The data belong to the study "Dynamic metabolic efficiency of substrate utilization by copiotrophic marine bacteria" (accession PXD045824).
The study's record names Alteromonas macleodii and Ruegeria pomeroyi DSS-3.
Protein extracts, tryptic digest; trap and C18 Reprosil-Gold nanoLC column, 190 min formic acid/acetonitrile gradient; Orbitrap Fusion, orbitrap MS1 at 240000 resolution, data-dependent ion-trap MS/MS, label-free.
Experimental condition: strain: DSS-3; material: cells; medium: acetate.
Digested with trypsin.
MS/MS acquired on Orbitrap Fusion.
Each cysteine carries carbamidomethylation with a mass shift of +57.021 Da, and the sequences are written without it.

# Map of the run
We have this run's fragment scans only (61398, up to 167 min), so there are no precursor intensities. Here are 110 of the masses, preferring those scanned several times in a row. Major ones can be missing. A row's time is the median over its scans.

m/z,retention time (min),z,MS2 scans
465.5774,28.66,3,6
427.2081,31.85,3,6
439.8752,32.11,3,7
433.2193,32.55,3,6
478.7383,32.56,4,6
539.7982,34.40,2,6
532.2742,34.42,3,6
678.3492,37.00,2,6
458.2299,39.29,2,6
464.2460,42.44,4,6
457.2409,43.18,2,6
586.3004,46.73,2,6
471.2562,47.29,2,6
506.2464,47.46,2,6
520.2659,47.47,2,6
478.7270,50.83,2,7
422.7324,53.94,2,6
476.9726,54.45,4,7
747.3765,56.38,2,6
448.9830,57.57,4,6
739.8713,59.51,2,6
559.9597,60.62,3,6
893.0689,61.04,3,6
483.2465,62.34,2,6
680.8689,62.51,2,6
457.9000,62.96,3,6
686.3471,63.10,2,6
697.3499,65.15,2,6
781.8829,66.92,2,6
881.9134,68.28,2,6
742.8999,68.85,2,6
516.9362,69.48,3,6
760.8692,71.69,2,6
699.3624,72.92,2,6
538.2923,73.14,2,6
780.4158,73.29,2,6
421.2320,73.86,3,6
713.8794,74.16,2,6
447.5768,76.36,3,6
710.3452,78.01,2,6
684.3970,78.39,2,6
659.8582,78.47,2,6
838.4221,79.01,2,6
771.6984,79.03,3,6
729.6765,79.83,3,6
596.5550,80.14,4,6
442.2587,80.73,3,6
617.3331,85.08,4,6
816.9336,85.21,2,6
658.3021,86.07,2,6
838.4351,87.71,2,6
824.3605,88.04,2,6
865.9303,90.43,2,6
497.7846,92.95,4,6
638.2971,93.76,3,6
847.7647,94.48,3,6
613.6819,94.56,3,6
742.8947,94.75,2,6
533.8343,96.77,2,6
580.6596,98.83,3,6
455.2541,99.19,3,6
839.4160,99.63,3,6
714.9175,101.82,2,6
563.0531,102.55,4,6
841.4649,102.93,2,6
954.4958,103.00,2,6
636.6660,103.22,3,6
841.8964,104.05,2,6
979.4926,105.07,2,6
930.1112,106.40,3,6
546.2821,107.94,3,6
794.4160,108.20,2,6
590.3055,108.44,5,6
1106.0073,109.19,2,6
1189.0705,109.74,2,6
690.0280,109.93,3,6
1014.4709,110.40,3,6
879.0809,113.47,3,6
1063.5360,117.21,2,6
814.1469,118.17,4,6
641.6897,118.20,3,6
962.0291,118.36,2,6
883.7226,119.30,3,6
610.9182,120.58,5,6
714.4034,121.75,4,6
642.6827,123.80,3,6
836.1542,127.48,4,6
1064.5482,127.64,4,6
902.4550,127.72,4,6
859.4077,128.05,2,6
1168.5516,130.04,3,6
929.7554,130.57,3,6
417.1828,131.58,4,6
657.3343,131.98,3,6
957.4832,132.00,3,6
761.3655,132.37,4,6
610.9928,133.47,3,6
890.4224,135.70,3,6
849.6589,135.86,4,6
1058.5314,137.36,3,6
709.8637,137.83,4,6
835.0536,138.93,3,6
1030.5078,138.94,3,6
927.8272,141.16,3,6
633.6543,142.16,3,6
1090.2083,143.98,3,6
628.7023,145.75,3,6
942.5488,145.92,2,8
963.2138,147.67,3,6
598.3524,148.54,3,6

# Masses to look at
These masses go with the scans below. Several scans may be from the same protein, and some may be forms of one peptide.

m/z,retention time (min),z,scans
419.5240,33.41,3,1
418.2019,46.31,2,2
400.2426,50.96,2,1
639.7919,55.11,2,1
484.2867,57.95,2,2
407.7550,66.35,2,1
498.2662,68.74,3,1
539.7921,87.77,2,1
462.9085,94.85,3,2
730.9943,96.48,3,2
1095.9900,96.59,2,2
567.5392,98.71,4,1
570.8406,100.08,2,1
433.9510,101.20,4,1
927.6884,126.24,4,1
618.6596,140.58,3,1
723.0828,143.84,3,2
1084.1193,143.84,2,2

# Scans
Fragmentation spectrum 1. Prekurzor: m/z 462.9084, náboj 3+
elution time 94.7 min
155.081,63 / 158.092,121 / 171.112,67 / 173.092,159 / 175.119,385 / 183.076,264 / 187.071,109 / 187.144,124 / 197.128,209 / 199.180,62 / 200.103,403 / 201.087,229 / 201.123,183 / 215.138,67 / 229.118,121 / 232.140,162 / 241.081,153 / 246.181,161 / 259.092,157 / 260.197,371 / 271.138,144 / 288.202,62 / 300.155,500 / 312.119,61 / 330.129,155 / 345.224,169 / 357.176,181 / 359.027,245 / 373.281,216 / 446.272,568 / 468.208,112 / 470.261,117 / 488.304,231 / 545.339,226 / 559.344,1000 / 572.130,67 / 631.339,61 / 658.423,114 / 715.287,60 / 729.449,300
Peak assignments: 183.076 b2-17; 187.144 y3^2; 200.103 b2; 260.197 y2; 271.138 b3; 300.155 int(EGI); 312.119 int(AEE-18); 330.129 int(AEE); 357.176 int(GIAD); 373.281 y3; 488.304 y4; 559.344 y5; 715.287 b7; 729.449 y7
Shortlist:
* AQAEEEGIADILK 99%

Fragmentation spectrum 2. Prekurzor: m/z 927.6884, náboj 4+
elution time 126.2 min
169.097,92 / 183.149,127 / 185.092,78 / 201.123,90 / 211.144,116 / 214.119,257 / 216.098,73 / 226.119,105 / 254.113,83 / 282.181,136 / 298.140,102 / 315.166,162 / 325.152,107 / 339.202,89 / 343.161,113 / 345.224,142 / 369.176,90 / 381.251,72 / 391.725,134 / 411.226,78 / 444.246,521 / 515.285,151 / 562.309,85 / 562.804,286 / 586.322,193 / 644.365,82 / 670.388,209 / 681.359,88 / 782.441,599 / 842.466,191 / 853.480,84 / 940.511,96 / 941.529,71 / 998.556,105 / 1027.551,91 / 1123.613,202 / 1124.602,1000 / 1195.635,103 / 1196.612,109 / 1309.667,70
Peak assignments: no ion series assigned
Shortlist: no reliable match

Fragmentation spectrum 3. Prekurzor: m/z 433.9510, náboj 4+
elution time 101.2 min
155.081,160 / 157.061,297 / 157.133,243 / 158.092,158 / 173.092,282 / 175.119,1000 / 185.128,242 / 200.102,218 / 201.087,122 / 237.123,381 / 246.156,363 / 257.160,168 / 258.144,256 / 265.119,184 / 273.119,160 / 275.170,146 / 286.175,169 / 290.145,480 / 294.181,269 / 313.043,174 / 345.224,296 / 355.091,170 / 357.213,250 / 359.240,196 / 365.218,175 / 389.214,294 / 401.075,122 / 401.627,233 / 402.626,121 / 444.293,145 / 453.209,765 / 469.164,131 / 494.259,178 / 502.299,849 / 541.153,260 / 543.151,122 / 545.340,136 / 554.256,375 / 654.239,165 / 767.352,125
Peak assignments: no ion series assigned
Shortlist: no confident match

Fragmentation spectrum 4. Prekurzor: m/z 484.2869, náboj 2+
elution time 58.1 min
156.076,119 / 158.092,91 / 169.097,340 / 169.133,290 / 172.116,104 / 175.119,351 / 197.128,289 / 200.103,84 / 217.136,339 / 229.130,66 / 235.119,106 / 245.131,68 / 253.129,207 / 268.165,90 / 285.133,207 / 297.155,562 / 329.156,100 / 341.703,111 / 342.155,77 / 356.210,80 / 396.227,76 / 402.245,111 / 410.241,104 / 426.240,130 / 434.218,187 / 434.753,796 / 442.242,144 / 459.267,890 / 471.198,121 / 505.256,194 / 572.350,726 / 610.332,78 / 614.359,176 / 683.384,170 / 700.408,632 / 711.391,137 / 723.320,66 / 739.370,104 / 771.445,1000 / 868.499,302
Peak assignments: 158.092 y1-17; 169.097 int(PA); 169.133 a2; 175.119 y1; 197.128 b2; 200.103 int(AQ); 268.165 b3; 297.155 int(PAQ); 396.227 b4; 402.245 y4; 410.241 int(PAQL); 426.240 y9-17^2; 434.753 y9^2; 442.242 y5-17; 459.267 y5; 572.350 y6; 683.384 y7-17; 700.408 y7; 771.445 y8; 868.499 y9
Shortlist:
* VPAQLGGGIR 99%
Further peaks fit a co-eluting peptide: RGDLPAEPPVTAAR/3 at m/z 483.93, with 329.156 b3; 610.332 b6; 614.359 y6; 739.370 b7

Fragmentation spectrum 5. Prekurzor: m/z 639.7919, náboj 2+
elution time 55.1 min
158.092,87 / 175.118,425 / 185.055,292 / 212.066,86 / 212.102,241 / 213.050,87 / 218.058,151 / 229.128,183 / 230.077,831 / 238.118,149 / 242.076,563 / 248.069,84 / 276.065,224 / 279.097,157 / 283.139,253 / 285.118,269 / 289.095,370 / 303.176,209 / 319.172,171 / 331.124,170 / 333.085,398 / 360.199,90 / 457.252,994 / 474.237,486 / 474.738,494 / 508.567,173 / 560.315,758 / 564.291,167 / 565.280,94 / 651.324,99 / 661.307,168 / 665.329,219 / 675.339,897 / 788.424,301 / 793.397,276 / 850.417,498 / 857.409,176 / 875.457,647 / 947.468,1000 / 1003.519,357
Peak assignments: 158.092 y1-17; 175.118 y1; 248.069 a2; 276.065 b2; 289.095 int(CGA); 319.172 y3; 333.085 b3; 560.315 y6; 675.339 y7; 788.424 y8; 875.457 y9; 1003.519 y11
Shortlist:
* DCGASLN[Deamidated]GAISGR 99%
Further peaks fit a co-eluting peptide: DNTPGGATFNGAR/2 at m/z 639.30, with 230.077 b2; 303.176 y3; 331.124 b3; 564.291 y5; 793.397 y8; 850.417 y9; 947.468 y10

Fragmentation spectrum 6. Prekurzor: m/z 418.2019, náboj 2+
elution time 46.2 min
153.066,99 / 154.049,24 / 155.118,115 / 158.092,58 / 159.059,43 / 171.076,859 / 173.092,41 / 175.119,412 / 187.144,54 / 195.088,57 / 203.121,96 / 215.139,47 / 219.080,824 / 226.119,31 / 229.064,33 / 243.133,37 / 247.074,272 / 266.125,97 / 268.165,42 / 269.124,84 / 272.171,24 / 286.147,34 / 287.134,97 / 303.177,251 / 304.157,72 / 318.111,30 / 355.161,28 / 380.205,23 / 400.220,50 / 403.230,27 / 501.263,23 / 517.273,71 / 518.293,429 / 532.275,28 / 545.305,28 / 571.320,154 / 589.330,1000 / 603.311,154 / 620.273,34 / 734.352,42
Peak assignments: 158.092 y1-17; 173.092 int(AT); 175.119 y1; 187.144 int(TI-28); 215.139 int(TI); 219.080 a2; 229.064 b2-18; 243.133 int(IE); 247.074 b2; 286.147 y2-18; 287.134 y2-17; 318.111 b3; 400.220 y3-17; 501.263 y4-17; 518.293 y4; 571.320 y5-18; 589.330 y5
Shortlist:
* DMATIER 99%

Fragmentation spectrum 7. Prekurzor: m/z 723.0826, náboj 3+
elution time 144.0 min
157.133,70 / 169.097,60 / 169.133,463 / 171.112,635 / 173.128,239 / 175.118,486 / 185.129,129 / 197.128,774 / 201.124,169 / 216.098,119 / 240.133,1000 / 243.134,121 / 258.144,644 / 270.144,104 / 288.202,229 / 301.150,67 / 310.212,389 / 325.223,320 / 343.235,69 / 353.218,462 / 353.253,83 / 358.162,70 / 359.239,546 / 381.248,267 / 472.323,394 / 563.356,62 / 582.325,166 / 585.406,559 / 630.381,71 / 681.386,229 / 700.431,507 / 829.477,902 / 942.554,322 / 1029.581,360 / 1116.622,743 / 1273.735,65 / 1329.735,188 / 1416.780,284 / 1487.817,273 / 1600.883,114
Peak assignments: 157.133 int(IA-28); 169.133 int(PV-28); 171.112 b2; 173.128 int(SI-28); 175.118 y1; 185.129 int(IA); 197.128 int(PV); 201.124 int(SI); 216.098 int(ASG); 240.133 b3-18; 243.134 int(LE); 258.144 b3; 288.202 y2; 301.150 int(SGGV); 310.212 int(IPV); 353.218 b4-18; 358.162 int(LED); 359.239 y3; 381.248 int(PVIA); 472.323 y4; 585.406 y5; 700.431 y6; 829.477 y7; 942.554 y8; 1029.581 y9; 1116.622 y10; 1329.735 y13; 1600.883 y16
Shortlist:
* AVSIPVIASGGVSSLEDLIALR 99%

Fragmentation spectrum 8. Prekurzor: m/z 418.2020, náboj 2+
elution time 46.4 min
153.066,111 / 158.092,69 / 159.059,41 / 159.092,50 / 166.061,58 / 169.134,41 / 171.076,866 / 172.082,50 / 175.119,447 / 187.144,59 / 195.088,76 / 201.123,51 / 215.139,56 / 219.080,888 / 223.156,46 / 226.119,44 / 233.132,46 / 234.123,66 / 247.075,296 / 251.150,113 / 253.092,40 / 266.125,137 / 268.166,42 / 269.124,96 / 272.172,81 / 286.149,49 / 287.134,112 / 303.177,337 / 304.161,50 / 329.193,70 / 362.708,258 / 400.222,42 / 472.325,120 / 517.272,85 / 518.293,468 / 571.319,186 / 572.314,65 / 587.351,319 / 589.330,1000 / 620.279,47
The same precursor as scan 6 and at about the same time. The peaks in common include that scan's b2, y1, y4 and y5.
Peak assignments: 158.092 y1-17; 175.119 y1; 187.144 int(TI-28); 215.139 int(TI); 219.080 a2; 247.075 b2; 286.149 y2-18; 287.134 y2-17; 304.161 y2; 400.222 y3-17; 518.293 y4; 571.319 y5-18; 589.330 y5
Shortlist:
* DMATIER 99%

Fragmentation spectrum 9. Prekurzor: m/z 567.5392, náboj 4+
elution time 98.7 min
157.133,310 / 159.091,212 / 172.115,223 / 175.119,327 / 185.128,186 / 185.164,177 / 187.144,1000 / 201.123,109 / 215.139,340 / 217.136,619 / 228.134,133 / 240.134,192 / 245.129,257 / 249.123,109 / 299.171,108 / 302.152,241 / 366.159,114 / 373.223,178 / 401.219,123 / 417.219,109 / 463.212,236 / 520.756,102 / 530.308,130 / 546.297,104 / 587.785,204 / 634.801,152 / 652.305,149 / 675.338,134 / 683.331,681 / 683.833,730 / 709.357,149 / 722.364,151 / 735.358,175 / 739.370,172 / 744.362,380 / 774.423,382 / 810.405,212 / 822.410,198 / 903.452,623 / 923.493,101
Peak assignments: 175.119 y1; 217.136 a2; 245.129 b2; 366.159 int(PMH); 373.223 int(KPF); 401.219 int(PFGV); 463.212 int(PPMH); 520.756 y9^2; 634.801 y11^2; 683.331 y12^2; 683.833 y12^2 isotope; 722.364 b13-18^2; 735.358 y6; 903.452 y8
Shortlist:
* MIEKPFGVPPMHPANMAMLR 90%
Further peaks fit a co-eluting peptide: ARPDAVEALPFLGQGR/3 at m/z 566.31, with 417.219 y4; 739.370 b7; 774.423 y7; 810.405 b8; 923.493 b9

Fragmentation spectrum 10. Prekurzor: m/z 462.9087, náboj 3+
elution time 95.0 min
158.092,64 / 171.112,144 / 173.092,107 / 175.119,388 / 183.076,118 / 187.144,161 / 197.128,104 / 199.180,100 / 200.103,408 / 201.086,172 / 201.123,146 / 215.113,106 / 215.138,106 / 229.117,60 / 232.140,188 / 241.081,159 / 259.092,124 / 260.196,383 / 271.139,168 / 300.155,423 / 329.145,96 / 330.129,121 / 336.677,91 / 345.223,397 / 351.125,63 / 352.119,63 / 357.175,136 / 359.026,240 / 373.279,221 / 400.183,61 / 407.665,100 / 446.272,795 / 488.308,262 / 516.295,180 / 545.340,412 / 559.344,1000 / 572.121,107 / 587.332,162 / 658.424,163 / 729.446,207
Same precursor as scan 1 and at about the same time. Recurring here: scan 1's b2, b3, y2, y3, y3^2, y4, y5 and y7.
Peak assignments: 183.076 b2-17; 187.144 y3^2; 200.103 b2; 260.196 y2; 271.139 b3; 300.155 int(EGI); 329.145 int(QAE); 330.129 int(AEE); 357.175 int(GIAD); 373.279 y3; 400.183 b4; 488.308 y4; 559.344 y5; 729.446 y7
Shortlist:
* AQAEEEGIADILK 99%

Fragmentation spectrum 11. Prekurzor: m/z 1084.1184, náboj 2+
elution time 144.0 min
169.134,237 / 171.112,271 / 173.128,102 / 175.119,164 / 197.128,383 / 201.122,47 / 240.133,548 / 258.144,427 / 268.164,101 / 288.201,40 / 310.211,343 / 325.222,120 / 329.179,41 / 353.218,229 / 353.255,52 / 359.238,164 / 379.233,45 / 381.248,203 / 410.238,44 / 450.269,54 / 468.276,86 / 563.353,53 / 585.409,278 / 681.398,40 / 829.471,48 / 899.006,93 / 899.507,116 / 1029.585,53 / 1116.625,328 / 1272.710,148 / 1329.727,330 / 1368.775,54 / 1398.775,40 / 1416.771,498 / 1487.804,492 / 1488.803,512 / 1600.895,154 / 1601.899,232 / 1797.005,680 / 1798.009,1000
Same neutral mass as scan 7, at another charge and at about the same time. Recurring here: scan 7's y2, y3, y5, y7, y9, y10, y13 and y16.
Peak assignments: 169.134 int(PV-28); 171.112 b2; 173.128 int(SI-28); 175.119 y1; 197.128 int(PV); 201.122 int(SI); 240.133 b3-18; 258.144 b3; 288.201 y2; 310.211 int(IPV); 329.179 int(IASG); 353.218 b4-18; 359.238 y3; 381.248 int(PVIA); 450.269 b5-18; 468.276 b5; 585.409 y5; 829.471 y7; 899.006 y18^2; 899.507 y18^2 isotope; 1029.585 y9; 1116.625 y10; 1272.710 y12; 1329.727 y13; 1398.775 y14-18; 1416.771 y14; 1487.804 y15; 1488.803 y15 isotope; 1600.895 y16; 1601.899 y16 isotope; 1797.005 y18; 1798.009 y18 isotope
Shortlist:
* AVSIPVIASGGVSSLEDLIALR 99%

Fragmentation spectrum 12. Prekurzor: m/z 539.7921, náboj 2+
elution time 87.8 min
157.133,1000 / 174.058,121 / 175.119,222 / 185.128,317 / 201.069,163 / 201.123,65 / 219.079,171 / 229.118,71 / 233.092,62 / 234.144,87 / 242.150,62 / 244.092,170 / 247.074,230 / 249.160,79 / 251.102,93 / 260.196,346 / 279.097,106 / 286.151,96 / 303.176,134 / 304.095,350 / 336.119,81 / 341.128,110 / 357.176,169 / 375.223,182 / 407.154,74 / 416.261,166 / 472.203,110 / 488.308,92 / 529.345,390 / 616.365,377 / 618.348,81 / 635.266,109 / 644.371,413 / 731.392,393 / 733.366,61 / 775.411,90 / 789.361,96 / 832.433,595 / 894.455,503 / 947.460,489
Peak assignments: 157.133 a2; 185.128 b2; 242.150 int(GAL); 244.092 int(DGA); 260.196 y2; 336.119 int(YDG); 357.176 int(DGAL); 375.223 y3; 407.154 int(YDGA); 488.308 y4; 616.365 y6; 731.392 y7; 894.455 y8
Shortlist:
* ALYDGALDLK 99%

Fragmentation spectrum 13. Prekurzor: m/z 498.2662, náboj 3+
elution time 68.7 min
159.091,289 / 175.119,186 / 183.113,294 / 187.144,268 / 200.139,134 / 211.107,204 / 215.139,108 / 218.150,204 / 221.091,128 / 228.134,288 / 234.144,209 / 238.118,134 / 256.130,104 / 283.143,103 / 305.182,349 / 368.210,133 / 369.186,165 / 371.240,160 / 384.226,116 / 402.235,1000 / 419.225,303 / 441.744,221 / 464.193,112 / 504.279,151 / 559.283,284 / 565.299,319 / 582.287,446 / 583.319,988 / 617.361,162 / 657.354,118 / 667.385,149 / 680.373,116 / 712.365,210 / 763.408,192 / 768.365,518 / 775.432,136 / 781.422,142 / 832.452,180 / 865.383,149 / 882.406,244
Peak assignments: 187.144 a2; 200.139 y2-18; 215.139 b2; 218.150 y2; 238.118 int(PSA-18); 256.130 int(PSA); 305.182 y3; 369.186 int(RPD); 371.240 b3; 384.226 y4-18; 402.235 y4; 565.299 y5; 583.319 b5; 680.373 b6; 712.365 y6; 763.408 b7-18; 781.422 b7
Shortlist:
* TLRPDPTFYPSAK 99%

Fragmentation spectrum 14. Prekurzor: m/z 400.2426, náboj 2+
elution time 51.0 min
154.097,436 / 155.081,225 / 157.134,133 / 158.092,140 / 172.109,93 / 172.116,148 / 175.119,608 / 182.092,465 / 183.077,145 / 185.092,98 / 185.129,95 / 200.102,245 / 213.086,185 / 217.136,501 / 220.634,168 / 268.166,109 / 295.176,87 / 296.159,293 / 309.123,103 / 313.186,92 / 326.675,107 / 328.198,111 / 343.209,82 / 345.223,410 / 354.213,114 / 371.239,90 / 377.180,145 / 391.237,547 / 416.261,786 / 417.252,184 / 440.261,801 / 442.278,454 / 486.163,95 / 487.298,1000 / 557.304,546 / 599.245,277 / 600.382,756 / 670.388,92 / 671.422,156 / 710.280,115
Peak assignments: 157.134 int(AL-28); 158.092 y1-17; 172.109 a2; 175.119 y1; 182.092 b2-18; 183.077 b2-17; 185.129 int(AL); 200.102 b2; 295.176 b3-18; 296.159 b3-17; 313.186 b3; 328.198 y3-17; 345.223 y3; 391.237 prec-18^2; 416.261 y4; 487.298 y5; 600.382 y6; 671.422 y7
Shortlist:
* QALAAGLR 99%

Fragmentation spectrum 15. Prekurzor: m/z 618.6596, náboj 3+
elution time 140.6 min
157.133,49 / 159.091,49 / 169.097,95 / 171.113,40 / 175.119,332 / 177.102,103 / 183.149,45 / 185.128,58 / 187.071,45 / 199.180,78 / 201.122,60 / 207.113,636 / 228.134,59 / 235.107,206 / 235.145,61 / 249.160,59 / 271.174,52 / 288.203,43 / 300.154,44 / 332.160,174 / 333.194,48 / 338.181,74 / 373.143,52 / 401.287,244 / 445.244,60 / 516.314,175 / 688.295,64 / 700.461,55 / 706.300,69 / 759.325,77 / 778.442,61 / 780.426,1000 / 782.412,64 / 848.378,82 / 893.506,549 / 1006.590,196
Peak assignments: 157.133 int(AI-28); 171.113 int(VA); 175.119 y1; 185.128 int(AI); 187.071 int(DA); 207.113 a2; 228.134 int(AGV); 235.107 b2; 271.174 y2-17; 288.203 y2; 401.287 y3; 516.314 y4; 688.295 b7-18; 706.300 b7; 759.325 b8-18; 780.426 y6; 848.378 b9; 893.506 y7; 1006.590 y8
Shortlist:
* SFEDAGVAAIIYTDILR 99%

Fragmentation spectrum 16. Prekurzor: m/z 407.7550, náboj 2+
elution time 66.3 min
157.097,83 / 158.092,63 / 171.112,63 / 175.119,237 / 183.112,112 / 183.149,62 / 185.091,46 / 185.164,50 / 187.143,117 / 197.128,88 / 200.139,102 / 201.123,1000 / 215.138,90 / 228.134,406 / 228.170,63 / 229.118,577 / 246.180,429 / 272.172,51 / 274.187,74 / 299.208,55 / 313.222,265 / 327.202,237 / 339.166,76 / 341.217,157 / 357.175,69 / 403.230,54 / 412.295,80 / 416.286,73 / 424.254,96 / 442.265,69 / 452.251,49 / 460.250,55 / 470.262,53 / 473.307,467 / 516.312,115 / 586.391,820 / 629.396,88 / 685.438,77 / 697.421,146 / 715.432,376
Peak assignments: 171.112 int(IG); 201.123 a2; 228.134 int(IGG); 228.170 y2-18; 229.118 b2; 246.180 y2; 327.202 int(GGIV); 341.217 int(IGGI); 357.175 int(EIGG); 416.286 y4; 473.307 y5; 586.391 y6; 697.421 y7-18; 715.432 y7
Shortlist:
* VEIGGIVK 99%

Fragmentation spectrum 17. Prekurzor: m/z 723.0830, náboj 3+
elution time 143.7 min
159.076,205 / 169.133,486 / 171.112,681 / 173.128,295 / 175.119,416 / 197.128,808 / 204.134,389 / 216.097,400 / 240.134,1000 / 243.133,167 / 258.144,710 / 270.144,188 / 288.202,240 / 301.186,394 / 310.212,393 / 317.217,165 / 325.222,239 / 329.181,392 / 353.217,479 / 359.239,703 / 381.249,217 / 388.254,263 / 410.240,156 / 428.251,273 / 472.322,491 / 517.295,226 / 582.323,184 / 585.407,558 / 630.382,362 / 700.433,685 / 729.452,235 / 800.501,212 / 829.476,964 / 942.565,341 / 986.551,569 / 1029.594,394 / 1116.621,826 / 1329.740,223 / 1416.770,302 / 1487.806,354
Same precursor as scan 7 and at about the same time. Recurring here: scan 7's y4, y5, y6, y7, y8, y9, y10 and y13.
Peak assignments: 169.133 int(PV-28); 171.112 b2; 175.119 y1; 197.128 int(PV); 240.134 b3-18; 243.133 int(LE); 258.144 b3; 288.202 y2; 310.212 int(IPV); 353.217 b4-18; 359.239 y3; 381.249 int(PVIA); 472.322 y4; 585.407 y5; 700.433 y6; 829.476 y7; 942.565 y8; 1029.594 y9; 1116.621 y10; 1329.740 y13; 1416.770 y14; 1487.806 y15
Shortlist:
* AVSIPVIASGGVSSLEDLIALR 99%
Further peaks fit a co-eluting peptide: SAGIVVADSPATLGEAVLEAIGK/3 at m/z 723.40, with 159.076 b2; 204.134 y2; 216.097 b3; 317.217 y3; 329.181 b4; 388.254 y4; 428.251 b5; 517.295 y5; 630.382 y6; 729.452 y7; 986.551 y10

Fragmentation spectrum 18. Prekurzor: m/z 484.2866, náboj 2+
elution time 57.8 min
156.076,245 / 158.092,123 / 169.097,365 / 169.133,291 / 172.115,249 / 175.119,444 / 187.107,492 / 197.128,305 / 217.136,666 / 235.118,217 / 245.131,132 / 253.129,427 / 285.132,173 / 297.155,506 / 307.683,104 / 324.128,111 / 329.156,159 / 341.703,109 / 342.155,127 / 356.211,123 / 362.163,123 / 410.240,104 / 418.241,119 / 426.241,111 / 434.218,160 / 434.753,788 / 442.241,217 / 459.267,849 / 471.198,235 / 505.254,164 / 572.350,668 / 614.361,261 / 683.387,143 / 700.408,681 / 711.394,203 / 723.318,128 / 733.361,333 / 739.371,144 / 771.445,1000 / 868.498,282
Same precursor as scan 4 and at about the same time. The peaks in common include that scan's b2, y1, y5, y6, y7, y8, y9 and y9^2.
Peak assignments: 158.092 y1-17; 169.097 int(PA); 169.133 a2; 175.119 y1; 197.128 b2; 297.155 int(PAQ); 410.240 int(PAQL); 426.241 y9-17^2; 434.753 y9^2; 442.241 y5-17; 459.267 y5; 572.350 y6; 683.387 y7-17; 700.408 y7; 771.445 y8; 868.498 y9
Shortlist:
* VPAQLGGGIR 99%
Further peaks fit a co-eluting peptide: RGDLPAEPPVTAAR/3 at m/z 483.93, with 329.156 b3; 418.241 y4; 614.361 y6; 739.371 b7

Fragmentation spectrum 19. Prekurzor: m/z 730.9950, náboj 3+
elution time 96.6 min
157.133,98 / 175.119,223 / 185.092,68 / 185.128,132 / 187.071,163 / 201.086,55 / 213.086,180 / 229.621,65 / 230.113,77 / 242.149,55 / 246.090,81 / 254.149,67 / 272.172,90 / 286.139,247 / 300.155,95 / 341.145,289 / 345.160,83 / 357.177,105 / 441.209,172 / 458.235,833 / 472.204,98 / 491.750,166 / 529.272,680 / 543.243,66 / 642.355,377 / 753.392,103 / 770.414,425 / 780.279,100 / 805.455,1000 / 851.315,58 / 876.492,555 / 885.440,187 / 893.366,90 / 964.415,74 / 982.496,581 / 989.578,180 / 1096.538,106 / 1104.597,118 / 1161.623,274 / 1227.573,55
Peak assignments: 157.133 a2; 175.119 y1; 185.092 int(PD-28); 185.128 b2; 187.071 int(GE); 213.086 int(PD); 229.621 y4^2; 242.149 b3; 246.090 int(MN); 341.145 int(PDQ); 345.160 int(CLA); 357.177 int(DQL); 441.209 y4-17; 458.235 y4; 491.750 y9^2; 529.272 y5; 642.355 y6; 753.392 y7-17; 770.414 y7; 780.279 b7; 885.440 y8; 893.366 b8; 982.496 y9; 1096.538 y10; 1227.573 y11
Shortlist:
* LAGCSMCLAMNPDQLAPGER 99%

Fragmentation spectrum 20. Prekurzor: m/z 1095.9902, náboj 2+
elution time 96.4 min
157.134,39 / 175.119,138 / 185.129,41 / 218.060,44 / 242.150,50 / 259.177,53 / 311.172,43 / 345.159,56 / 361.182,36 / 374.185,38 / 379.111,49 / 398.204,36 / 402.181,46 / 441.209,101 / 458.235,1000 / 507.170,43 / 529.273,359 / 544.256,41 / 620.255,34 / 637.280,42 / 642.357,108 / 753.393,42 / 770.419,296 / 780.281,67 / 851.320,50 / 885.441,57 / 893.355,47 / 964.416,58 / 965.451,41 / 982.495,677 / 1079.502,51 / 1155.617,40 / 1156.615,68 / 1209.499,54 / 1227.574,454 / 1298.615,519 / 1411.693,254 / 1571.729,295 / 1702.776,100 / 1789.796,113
Same neutral mass as scan 19, at another charge and at about the same time. Recurring here: that scan's y1, y4, y5, y6, y7, y8, y9 and y11.
Peak assignments: 157.134 a2; 175.119 y1; 185.129 b2; 218.060 int(GC); 242.150 b3; 345.159 int(CLA); 361.182 y3; 374.185 a4; 379.111 int(CSM); 402.181 b4; 441.209 y4-17; 458.235 y4; 529.273 y5; 620.255 b6; 642.357 y6; 753.393 y7-17; 770.419 y7; 780.281 b7; 885.441 y8; 893.355 b8; 964.416 b9; 982.495 y9; 1079.502 y10-17; 1209.499 b11; 1227.574 y11; 1298.615 y12; 1411.693 y13; 1571.729 y14; 1702.776 y15; 1789.796 y16
Shortlist:
* LAGCSMCLAMNPDQLAPGER 99%

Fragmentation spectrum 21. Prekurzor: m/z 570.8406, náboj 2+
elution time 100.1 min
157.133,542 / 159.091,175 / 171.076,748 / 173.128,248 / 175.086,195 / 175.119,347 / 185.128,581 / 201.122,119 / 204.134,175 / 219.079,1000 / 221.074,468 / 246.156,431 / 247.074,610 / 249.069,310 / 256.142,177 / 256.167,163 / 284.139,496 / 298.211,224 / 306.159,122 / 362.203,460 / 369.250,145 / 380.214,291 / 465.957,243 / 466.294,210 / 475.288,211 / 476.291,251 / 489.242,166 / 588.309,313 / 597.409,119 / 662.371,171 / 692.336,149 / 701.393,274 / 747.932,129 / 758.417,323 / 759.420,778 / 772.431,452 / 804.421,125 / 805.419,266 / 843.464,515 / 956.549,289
Peak assignments: 157.133 a2; 175.119 y1; 185.128 b2; 246.156 y2; 256.167 int(LAA); 298.211 b3; 369.250 b4; 489.242 y4; 588.309 y5; 701.393 y6; 772.431 y7; 843.464 y8; 956.549 y9
Shortlist:
* AILAALVQDAR 99%

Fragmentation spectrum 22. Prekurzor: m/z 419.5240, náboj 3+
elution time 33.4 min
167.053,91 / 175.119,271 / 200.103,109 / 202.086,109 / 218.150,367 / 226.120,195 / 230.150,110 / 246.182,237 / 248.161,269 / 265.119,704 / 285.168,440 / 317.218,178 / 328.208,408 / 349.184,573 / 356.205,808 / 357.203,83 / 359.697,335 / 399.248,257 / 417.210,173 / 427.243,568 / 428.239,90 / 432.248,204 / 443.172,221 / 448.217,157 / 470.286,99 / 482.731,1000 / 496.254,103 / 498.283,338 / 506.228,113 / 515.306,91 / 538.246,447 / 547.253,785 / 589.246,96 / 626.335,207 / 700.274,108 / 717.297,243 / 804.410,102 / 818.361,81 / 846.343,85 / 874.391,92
Peak assignments: 230.150 y2-18; 248.161 y2; 265.119 a2; 359.697 y6^2; 417.210 y7^2; 482.731 y8^2; 538.246 y9-18^2; 547.253 y9^2
Shortlist:
* YEMDRGEQTK 99%

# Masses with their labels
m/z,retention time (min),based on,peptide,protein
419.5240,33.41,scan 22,YEMDRGEQTK,Methanethiol oxidase (Q5LSX1)
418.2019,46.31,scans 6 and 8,DMATIER,hisA1
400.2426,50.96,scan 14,QALAAGLR,"Membrane protein, putative (Q5LQB1)"
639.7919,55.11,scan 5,DCGASLN[Deamidated]GAISGR,hisA1
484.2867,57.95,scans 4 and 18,VPAQLGGGIR,hisA1
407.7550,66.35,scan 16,VEIGGIVK,Methanethiol oxidase (Q5LSX1)
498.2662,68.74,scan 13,TLRPDPTFYPSAK,Methanethiol oxidase (Q5LSX1)
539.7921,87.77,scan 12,ALYDGALDLK,hisA1
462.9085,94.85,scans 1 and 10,AQAEEEGIADILK,leuC
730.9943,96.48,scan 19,LAGCSMCLAMNPDQLAPGER,leuC
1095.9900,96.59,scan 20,LAGCSMCLAMNPDQLAPGER,leuC
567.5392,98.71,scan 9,MIEKPFGVPPMHPANMAMLR,"Membrane protein, putative (Q5LQB1)"
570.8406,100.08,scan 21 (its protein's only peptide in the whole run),AILAALVQDAR,"Transcriptional regulator, AsnC family (Q5LQ72) (rests on one peptide)"
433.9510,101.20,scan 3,not assigned,-
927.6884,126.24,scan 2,not assigned,-
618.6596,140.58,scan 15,SFEDAGVAAIIYTDILR,hisA1
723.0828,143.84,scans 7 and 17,AVSIPVIASGGVSSLEDLIALR,hisA1
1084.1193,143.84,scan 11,AVSIPVIASGGVSSLEDLIALR,hisA1

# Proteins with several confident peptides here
- Scans 1, 10, 19 and 20: 2 peptides of 3-isopropylmalate dehydratase large subunit (leuC, Q5LX06). These scans cover residues 386-398 and 406-425 of its 468 residues.
- Scans 4, 5, 6, 7, 8, 11, 12, 15, 17 and 18: 6 peptides of 1-(5-phosphoribosyl)-5-[(5-phosphoribosylamino)methylideneamino] imidazole-4-carboxamide isomerase 1 (hisA1, Q5LU97). These scans cover residues 75-91, 154-170 and 188-232 of its 240 residues.
- Scans 9 and 14: 2 peptides of Membrane protein, putative (SPO2582, Q5LQB1). These scans cover residues 1-28 of its 259 residues.
- Scans 13, 16 and 22: 3 peptides of Methanethiol oxidase (SPO1643, Q5LSX1). These scans cover residues 2-14, 178-187 and 363-370 of its 466 residues.